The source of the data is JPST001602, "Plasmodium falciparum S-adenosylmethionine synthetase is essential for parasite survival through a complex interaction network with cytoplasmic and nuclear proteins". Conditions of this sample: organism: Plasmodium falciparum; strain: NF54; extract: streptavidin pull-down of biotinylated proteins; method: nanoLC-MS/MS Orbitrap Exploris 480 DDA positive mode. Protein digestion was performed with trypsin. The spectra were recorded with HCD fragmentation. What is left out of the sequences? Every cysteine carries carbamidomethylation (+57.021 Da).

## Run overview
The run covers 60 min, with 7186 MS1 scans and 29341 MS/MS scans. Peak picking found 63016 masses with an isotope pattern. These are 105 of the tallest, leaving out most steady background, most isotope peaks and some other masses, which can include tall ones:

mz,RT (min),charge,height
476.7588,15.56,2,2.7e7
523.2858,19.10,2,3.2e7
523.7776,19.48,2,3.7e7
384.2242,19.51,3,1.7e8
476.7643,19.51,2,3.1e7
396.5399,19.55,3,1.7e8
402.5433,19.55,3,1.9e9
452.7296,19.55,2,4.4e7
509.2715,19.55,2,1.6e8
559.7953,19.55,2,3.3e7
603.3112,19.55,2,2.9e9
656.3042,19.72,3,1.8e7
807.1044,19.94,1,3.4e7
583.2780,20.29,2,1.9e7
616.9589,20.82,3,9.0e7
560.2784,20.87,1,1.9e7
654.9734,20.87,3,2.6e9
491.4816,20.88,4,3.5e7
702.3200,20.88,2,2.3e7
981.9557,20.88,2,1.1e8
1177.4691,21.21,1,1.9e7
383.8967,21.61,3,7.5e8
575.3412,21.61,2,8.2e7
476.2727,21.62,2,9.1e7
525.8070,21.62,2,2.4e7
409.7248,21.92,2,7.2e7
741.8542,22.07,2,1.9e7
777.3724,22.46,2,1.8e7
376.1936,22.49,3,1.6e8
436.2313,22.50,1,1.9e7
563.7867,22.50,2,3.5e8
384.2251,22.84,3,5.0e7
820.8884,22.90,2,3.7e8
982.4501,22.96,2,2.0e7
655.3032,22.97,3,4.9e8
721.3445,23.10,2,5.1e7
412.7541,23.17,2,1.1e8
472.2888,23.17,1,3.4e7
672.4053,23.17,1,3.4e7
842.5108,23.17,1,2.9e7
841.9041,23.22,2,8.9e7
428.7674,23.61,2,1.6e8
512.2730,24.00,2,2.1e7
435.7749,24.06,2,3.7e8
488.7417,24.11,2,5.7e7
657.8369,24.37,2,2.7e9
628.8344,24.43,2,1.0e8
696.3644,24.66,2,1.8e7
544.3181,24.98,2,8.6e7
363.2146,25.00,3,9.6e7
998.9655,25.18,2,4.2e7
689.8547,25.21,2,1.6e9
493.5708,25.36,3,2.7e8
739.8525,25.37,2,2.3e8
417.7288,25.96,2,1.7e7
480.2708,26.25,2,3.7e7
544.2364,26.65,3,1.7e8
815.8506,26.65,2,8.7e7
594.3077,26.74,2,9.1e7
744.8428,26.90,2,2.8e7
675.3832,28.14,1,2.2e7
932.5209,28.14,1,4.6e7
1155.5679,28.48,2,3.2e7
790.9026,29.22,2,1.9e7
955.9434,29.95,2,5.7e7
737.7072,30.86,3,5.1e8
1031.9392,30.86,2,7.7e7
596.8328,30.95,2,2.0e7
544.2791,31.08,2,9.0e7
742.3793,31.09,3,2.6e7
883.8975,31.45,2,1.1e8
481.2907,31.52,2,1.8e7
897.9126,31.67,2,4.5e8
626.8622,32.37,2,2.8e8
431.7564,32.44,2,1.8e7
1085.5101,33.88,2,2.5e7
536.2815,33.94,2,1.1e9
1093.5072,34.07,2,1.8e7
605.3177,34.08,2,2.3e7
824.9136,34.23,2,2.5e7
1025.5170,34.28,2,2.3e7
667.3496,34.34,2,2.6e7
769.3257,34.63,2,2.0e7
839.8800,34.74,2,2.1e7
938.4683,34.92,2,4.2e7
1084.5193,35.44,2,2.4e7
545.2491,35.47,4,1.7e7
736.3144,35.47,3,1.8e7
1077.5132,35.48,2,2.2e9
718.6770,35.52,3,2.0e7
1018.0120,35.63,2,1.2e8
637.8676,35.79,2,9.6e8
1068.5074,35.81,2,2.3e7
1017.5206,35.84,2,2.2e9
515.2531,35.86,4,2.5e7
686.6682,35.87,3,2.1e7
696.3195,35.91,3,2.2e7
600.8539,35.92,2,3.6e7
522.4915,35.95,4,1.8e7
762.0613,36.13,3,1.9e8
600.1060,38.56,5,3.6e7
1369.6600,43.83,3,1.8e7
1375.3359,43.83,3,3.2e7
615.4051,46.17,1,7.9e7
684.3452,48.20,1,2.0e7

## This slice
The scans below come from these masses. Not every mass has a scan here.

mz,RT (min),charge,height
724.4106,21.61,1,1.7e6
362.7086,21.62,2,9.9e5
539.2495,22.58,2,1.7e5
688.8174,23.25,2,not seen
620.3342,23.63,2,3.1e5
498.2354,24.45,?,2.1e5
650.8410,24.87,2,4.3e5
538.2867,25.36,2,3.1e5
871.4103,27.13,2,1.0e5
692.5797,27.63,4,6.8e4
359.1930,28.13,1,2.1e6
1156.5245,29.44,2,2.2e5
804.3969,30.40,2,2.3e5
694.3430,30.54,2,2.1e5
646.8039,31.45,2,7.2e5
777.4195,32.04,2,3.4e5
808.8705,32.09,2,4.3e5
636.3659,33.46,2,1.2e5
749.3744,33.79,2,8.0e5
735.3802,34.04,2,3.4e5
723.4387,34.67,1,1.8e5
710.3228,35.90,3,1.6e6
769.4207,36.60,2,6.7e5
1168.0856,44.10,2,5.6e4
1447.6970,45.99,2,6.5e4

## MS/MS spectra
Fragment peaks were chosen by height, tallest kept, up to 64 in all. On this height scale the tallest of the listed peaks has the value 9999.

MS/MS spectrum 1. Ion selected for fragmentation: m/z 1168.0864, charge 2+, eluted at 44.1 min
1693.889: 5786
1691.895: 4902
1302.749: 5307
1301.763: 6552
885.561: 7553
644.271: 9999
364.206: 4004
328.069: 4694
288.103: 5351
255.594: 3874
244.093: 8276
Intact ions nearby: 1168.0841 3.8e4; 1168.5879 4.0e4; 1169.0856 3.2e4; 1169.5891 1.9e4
Possible peptides: {"(ac)-MNENLENFSTIDLLNELKR": "60%"}
Assigned peaks: NE internal (244.093), b2 (288.103), b5 (644.271), y7 (885.561), y11 (1301.763), y14 (1691.895)

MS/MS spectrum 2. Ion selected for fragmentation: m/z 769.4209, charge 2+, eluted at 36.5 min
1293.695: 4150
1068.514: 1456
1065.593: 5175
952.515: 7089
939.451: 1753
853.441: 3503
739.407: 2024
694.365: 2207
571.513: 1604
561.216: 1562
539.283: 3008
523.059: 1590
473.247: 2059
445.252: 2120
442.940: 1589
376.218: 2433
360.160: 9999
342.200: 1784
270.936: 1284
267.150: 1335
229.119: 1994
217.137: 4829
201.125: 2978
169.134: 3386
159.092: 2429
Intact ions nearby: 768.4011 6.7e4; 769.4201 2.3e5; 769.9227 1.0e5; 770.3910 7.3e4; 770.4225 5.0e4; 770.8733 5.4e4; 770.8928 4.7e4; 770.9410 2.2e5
Possible peptides: {"LMDIIVNSLYTQK": "99%"}
Assigned peaks: SL internal (201.125), a2 (217.137), DI internal (229.119), b3 (360.160), y3 (376.218), a4 (445.252), b4 (473.247), y4 (539.283), y6 (739.407), y7 (853.441), y8 (952.515), y9 (1065.593), y11 (1293.695)

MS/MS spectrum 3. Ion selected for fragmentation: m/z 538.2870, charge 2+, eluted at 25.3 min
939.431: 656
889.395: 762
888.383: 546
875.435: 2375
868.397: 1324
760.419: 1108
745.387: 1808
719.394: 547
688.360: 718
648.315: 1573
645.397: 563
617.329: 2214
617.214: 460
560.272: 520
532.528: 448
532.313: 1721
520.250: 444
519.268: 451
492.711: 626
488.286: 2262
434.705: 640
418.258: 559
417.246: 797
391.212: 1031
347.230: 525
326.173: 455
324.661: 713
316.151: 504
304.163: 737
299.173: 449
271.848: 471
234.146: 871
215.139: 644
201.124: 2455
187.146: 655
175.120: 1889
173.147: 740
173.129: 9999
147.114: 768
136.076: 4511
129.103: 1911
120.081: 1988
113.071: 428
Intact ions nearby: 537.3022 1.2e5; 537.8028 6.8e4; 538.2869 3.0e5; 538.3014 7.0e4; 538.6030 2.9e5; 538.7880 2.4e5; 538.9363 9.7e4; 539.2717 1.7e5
Possible peptides: {"SIDDIGGALSK": "99%"}
Assigned peaks: y1-H2O (129.103), y1 (147.114), a2 (173.129), b2 (201.124), y2 (234.146), IGGA internal (299.173), b3 (316.151), y3 (347.230), y6 (532.313), y7 (645.397), y8 (760.419), y9 (875.435)

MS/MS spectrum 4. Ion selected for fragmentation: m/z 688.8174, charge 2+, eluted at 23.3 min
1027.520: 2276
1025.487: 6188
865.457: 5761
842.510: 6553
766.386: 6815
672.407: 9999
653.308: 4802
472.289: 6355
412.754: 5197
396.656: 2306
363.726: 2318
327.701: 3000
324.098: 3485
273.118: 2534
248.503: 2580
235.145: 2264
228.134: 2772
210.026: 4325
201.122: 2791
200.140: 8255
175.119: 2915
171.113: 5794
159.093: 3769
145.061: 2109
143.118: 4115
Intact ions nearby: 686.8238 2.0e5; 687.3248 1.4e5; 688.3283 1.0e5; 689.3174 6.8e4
Possible peptides: {"STYCVLSNNYR": "99%"}
Assigned peaks: y1 (175.119), y5 (653.308), y6 (766.386), y7 (865.457), y8 (1025.487)

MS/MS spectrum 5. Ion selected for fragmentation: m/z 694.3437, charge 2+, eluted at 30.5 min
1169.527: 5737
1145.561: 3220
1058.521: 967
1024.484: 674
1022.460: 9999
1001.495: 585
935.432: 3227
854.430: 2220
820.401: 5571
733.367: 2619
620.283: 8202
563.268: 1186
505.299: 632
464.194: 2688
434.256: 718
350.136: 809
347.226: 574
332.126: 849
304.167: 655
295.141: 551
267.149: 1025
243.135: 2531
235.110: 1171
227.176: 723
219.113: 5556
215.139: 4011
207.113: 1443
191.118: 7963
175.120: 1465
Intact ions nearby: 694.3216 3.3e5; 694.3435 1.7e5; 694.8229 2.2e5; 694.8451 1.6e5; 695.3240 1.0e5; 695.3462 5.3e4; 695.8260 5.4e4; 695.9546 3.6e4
Possible peptides: {"LESGFSFDASSIK": "99%"}
Assigned peaks: a2 (215.139), b2 (243.135), y3 (347.226), y4 (434.256), y5 (505.299), y8 (854.430), y9 (1001.495), y10 (1058.521), y11 (1145.561)
Probable co-eluting peptide: AFFSDSLGVCER [z=2] - y1 (175.120), b2 (219.113), y3 (464.194), y5 (620.283), y6 (733.367), y7 (820.401), y8 (935.432), y9 (1022.460), y10 (1169.527)

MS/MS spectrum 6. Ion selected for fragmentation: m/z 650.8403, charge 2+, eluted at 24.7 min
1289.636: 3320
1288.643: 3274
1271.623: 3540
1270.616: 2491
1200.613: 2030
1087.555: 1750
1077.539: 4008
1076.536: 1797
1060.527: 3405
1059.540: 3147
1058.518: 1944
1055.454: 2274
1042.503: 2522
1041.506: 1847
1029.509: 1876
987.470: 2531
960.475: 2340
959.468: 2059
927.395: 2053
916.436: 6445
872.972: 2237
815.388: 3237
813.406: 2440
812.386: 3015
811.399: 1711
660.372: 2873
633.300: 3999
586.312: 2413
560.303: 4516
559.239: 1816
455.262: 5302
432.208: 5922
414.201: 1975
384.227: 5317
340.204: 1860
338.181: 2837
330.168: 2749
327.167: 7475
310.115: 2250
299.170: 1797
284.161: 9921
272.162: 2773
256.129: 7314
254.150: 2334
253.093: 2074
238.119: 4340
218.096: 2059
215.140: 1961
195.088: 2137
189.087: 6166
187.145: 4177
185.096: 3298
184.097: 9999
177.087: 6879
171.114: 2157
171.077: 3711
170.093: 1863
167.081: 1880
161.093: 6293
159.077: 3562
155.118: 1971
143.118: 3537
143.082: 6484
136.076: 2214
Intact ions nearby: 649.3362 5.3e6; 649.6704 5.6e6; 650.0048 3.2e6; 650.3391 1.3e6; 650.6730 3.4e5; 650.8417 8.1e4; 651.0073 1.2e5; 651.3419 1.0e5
Possible peptides: {"GITITNDK(bio)GR": "40%"}
Assigned peaks: a2 (143.118), b2 (171.114), b3-H2O (254.150), b3 (272.162), y3 (586.312), y5 (815.388), y6 (916.436)

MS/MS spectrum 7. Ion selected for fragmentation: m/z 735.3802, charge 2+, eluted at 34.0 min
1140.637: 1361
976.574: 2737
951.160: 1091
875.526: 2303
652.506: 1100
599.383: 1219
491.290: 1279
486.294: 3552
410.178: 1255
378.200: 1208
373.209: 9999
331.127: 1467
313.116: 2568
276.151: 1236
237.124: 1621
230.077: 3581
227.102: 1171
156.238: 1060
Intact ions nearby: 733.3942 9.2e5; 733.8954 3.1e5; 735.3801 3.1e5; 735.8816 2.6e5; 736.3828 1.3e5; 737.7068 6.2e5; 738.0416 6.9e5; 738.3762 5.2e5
Possible peptides: {"DNTYTYLILPEK": "99%"}
Assigned peaks: PE internal (227.102), b2 (230.077), b3-H2O (313.116), b3 (331.127), y3 (373.209), y4 (486.294), TYLI internal (491.290), y5 (599.383), y7 (875.526), y8 (976.574)

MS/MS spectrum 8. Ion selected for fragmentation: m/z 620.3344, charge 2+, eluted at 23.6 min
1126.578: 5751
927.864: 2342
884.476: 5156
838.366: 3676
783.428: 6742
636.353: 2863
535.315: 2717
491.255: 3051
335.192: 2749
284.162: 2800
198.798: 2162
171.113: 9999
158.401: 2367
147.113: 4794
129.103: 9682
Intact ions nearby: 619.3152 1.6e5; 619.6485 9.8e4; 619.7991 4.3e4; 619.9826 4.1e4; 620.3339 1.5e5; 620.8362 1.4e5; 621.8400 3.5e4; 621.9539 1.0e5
Possible peptides: {"LGANTFTTVSTK": "99%"}
Assigned peaks: y1-H2O (129.103), y1 (147.113), b2 (171.113), y3 (335.192), y9-NH3^2 (491.255), y5 (535.315), y6 (636.353), y7 (783.428), y8 (884.476), y11 (1126.578)

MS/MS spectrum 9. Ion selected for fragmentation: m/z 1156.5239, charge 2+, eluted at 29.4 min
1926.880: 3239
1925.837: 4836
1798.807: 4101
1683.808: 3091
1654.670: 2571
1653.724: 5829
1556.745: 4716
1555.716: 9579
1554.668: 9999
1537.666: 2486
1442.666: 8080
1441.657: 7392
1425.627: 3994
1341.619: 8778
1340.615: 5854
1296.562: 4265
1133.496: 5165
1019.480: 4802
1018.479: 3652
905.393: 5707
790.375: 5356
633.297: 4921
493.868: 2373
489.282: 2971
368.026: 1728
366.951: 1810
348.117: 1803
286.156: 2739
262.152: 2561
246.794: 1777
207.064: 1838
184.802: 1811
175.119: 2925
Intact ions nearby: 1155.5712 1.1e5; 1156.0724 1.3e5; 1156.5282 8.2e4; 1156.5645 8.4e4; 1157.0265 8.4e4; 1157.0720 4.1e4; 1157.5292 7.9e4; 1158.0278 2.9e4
Possible peptides: {"VWTSGQVEEYDLDADDINSR": "99%"}
Assigned peaks: y1 (175.119), y2 (262.152), b2 (286.156), y4 (489.282), y7 (790.375), y8 (905.393), y9 (1018.479), y10 (1133.496), y11 (1296.562), y12 (1425.627), y13 (1554.668), y14 (1653.724), y17 (1925.837)

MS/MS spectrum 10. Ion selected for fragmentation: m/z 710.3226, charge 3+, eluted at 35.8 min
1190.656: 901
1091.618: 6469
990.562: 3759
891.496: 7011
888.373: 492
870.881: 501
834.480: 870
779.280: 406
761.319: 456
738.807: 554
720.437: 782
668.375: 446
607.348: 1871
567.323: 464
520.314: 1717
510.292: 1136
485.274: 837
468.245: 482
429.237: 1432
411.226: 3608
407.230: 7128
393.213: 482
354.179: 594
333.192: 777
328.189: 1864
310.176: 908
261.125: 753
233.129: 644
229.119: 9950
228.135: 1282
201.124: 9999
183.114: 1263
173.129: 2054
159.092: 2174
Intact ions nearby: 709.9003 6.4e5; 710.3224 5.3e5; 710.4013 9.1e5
Possible peptides: no reliable match
Part of the spectrum fits: DLVTVGNLSLPYK [z=2] - b2 (229.119), y2 (310.176), b3 (328.189), y3 (407.230), b4 (429.237), y4 (520.314), y5 (607.348), y8 (891.496), y9 (990.562)

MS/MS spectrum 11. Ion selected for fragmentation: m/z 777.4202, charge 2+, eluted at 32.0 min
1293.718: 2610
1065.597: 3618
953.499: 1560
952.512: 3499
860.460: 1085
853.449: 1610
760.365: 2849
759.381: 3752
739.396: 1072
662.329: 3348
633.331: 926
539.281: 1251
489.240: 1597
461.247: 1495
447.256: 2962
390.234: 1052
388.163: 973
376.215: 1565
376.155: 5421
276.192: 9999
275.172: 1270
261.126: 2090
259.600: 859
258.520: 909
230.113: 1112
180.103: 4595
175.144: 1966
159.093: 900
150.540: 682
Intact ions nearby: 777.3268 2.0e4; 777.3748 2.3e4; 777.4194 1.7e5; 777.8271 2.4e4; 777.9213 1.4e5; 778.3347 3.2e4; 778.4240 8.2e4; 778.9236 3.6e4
Against scan 2, this peptide measures about 16.00 Da heavier. Recurring here: that scan's y3, y4, y6, y7, y8, y9 and y11. Moved by the same mass: scan 2's b3 to 376.155, b4 to 489.240.
Possible peptides: {"LM(ox)DIIVNSLYTQK": "99%"}
Assigned peaks: b2 (261.126), y2 (275.172), b3 (376.155), y3 (376.215), a4 (461.247), b4 (489.240), y4 (539.281), y6 (739.396), y7 (853.449), y8 (952.512), y9 (1065.597), y11 (1293.718)

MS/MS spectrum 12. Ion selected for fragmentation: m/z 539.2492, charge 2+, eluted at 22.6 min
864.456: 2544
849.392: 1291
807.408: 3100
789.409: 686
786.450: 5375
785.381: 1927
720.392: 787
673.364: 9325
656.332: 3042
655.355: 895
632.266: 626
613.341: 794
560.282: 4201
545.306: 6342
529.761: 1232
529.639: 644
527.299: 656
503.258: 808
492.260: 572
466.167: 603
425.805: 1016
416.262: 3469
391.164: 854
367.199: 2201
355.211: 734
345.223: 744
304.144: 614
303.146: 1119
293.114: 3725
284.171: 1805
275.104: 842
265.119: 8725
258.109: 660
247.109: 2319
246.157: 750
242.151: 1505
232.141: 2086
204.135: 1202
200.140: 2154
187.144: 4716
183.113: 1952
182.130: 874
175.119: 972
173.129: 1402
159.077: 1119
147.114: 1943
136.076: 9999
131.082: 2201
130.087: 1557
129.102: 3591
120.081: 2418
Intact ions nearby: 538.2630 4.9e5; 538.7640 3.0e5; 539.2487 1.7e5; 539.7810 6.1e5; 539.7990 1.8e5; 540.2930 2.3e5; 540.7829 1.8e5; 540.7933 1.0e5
Possible peptides: {"YEGDFVYGK": "80%"}
Assigned peaks: imm(F) (120.081), y1-H2O (129.102), y1-NH3 (130.087), imm(Y) (136.076), y1 (147.114), y2 (204.135), a2 (265.119), b2-H2O (275.104), b2 (293.114), y3 (367.199), y5 (613.341), y7 (785.381)

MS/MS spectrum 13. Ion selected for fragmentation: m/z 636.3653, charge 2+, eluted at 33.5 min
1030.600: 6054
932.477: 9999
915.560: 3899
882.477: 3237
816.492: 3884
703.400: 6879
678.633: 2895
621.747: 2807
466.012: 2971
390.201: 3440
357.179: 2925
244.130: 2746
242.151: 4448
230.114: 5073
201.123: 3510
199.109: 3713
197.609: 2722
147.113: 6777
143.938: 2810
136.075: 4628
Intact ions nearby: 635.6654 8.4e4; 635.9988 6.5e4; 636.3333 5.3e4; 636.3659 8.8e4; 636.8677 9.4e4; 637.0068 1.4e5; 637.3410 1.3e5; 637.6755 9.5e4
Possible peptides: {"LQDVISLINEK": "99%"}
Assigned peaks: y1 (147.113), b2 (242.151), b3 (357.179), y3 (390.201), y6 (703.400), y7 (816.492), y8 (915.560), y9 (1030.600)

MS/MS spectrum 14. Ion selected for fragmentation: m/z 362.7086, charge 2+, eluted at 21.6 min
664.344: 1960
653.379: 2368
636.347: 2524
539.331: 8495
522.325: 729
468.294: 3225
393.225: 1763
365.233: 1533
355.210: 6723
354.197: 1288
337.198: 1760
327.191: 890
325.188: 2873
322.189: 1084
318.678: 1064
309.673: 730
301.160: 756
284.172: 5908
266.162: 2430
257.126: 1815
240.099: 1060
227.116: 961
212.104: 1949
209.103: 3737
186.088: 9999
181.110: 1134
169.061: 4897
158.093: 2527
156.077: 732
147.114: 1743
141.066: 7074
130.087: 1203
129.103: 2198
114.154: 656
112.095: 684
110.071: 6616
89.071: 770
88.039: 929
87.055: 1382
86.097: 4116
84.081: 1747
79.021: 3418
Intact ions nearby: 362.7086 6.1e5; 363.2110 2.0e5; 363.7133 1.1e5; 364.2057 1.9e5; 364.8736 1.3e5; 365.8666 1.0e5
Possible peptides: {"ANALAHK": "99%"}
Assigned peaks: imm(K-NH3) (84.081), imm(L/I) (86.097), imm(N) (87.055), imm(H) (110.071), y1-H2O (129.103), y1-NH3 (130.087), y1 (147.114), a2 (158.093), b2-NH3 (169.061), AH-CO internal (181.110), b2 (186.088), AH internal (209.103), b3-NH3 (240.099), b3 (257.126), y2-H2O (266.162), y2 (284.172), y6-NH3^2 (318.678), LAH internal (322.189), y6^2 (327.191), y3-H2O (337.198), precursor-NH3^2 (354.197), y3 (355.210), ALAH internal (393.225), y4 (468.294), y5 (539.331), y6-NH3 (636.347), y6 (653.379)

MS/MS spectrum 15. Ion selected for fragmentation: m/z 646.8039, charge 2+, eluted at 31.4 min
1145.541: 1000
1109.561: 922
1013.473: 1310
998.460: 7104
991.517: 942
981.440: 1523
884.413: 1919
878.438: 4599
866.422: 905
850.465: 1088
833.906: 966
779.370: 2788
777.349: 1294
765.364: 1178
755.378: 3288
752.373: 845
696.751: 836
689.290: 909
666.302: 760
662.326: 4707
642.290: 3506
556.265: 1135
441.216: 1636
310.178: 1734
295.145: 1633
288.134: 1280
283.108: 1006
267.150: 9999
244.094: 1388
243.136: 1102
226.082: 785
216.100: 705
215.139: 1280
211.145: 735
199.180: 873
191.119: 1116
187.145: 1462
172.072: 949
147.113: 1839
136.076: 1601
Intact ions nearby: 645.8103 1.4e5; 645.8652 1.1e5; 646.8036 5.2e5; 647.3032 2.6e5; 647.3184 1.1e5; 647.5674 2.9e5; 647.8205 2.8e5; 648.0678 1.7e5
Possible peptides: {"FFNELSNMYK": "99%"}
Assigned peaks: imm(Y) (136.076), y1 (147.113), EL-CO internal (215.139), NE-CO internal (216.100), NE-H2O internal (226.082), EL internal (243.136), NE internal (244.094), a2 (267.150), b2 (295.145), y2 (310.178), y3 (441.216), y5 (642.290), y6 (755.378), y7-H2O (866.422), y7 (884.413), y8-NH3 (981.440), y8 (998.460), y9 (1145.541)

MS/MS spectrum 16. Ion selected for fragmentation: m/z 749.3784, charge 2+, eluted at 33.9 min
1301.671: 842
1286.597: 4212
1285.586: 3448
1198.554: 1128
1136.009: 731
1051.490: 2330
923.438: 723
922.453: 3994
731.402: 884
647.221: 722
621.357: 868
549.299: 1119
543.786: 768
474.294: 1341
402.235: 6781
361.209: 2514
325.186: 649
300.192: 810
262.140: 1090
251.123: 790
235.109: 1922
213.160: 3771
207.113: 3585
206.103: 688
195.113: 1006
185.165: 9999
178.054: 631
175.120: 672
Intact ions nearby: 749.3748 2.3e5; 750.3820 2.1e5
Possible peptides: {"LVSFEGDEFIVDK": "99%"}
Assigned peaks: a2 (185.165), SF-CO internal (207.113), b2 (213.160), SF internal (235.109), y2 (262.140), b3 (300.192), y3 (361.209), y4 (474.294), y5 (621.357), y8 (922.453), y9 (1051.490), y10 (1198.554), y11 (1285.586), y11 isotope (1286.597)

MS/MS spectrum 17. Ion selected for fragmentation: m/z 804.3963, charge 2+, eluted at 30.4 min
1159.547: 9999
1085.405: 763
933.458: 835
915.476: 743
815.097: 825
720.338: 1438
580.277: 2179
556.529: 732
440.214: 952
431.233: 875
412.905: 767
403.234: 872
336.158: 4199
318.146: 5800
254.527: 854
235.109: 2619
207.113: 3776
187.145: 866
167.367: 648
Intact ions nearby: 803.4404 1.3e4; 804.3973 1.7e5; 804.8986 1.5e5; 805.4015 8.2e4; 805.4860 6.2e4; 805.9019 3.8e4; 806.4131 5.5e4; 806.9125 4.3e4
Possible peptides: {"SFTLPENVSEDEIK": "90%"}
Assigned peaks: a2 (207.113), b2 (235.109), b3-H2O (318.146), b3 (336.158), b4-H2O (431.233), PENV internal (440.214), y10^2 (580.277), y6 (720.338), y8 (933.458), y10 (1159.547)

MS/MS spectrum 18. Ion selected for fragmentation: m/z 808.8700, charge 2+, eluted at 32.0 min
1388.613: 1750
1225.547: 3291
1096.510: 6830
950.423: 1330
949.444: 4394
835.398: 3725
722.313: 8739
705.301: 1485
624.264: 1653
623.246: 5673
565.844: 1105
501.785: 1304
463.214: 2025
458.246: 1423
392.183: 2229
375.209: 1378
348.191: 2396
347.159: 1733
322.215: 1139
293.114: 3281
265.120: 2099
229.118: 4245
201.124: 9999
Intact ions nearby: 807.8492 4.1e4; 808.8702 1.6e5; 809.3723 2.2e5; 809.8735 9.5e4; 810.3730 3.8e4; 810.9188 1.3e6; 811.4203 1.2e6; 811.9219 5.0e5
Possible peptides: {"DIYEFNIVCDNSK": "99%"}
Assigned peaks: a2 (201.124), b2 (229.118), YE-CO internal (265.120), YE internal (293.114), y3 (348.191), b3 (392.183), y4 (463.214), y5 (623.246), y6 (722.313), y7 (835.398), y8 (949.444), y9 (1096.510), y10 (1225.547), y11 (1388.613)

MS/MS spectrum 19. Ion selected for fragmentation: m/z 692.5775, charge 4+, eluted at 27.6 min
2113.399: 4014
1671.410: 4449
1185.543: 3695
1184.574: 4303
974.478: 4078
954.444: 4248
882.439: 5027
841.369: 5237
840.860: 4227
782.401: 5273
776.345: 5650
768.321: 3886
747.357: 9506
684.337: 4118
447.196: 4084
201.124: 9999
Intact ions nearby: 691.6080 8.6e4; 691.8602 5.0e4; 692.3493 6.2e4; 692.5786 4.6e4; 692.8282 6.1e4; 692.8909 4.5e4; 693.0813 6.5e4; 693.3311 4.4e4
Possible peptides: {"KIEDENDSSKFEEEINIDDEIQK": "60%"}
Assigned peaks: y6 (747.357), b13^2 (776.345), b14^2 (840.860), b14^2 isotope (841.369), b16^2 (954.444), y8 (974.478)

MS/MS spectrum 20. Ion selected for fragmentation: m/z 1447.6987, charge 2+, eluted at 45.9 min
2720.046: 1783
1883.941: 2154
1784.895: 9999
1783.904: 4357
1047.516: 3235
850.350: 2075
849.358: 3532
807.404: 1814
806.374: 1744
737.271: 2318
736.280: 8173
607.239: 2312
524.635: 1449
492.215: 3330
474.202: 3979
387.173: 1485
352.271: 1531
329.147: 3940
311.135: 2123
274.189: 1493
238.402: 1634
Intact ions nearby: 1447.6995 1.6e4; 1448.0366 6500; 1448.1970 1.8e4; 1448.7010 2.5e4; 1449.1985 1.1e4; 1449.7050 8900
Possible peptides: {"(ac)-ANTYDELYVPLSYYILQNEGGNTSK": "90%"}
Assigned peaks: b3-H2O (311.135), b3 (329.147), b4-H2O (474.202), b4 (492.215), b5 (607.239), b6 (736.280), y8 (806.374), b7 (849.358), y10 (1047.516), y16 (1783.904)

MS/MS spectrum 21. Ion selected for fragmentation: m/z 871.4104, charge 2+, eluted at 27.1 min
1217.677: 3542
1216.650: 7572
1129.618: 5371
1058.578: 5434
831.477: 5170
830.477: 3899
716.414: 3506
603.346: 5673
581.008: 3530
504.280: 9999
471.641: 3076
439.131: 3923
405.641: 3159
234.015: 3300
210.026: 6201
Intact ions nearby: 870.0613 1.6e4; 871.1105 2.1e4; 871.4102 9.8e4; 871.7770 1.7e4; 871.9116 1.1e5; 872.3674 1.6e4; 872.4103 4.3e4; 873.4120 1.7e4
Possible peptides: {"YDCSSADINIVGNVSK": "90%"}
Assigned peaks: b3 (439.131), y5 (504.280), y6 (603.346), y8 (830.477), y10 (1058.578), y11 (1129.618), y12 (1216.650)

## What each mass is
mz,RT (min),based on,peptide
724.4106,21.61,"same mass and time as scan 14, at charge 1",ANALAHK
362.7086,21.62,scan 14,ANALAHK
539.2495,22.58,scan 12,YEGDFVYGK (uncertain)
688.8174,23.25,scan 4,STYCVLSNNYR
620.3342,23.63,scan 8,LGANTFTTVSTK
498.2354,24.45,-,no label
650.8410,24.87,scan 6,GITITNDK(bio)GR (only a guess)
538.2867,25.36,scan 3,SIDDIGGALSK
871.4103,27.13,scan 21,YDCSSADINIVGNVSK
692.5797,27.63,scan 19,KIEDENDSSKFEEEINIDDEIQK (uncertain)
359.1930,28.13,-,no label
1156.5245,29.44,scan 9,VWTSGQVEEYDLDADDINSR
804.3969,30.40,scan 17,SFTLPENVSEDEIK
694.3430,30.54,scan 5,LESGFSFDASSIK
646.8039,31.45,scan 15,FFNELSNMYK
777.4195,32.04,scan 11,LM(ox)DIIVNSLYTQK
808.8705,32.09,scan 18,DIYEFNIVCDNSK
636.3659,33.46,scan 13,LQDVISLINEK
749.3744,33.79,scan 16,LVSFEGDEFIVDK
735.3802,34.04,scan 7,DNTYTYLILPEK
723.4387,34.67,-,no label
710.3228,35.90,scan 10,no label
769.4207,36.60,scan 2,LMDIIVNSLYTQK
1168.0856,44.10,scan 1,(ac)-MNENLENFSTIDLLNELKR (uncertain)
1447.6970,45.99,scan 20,(ac)-ANTYDELYVPLSYYILQNEGGNTSK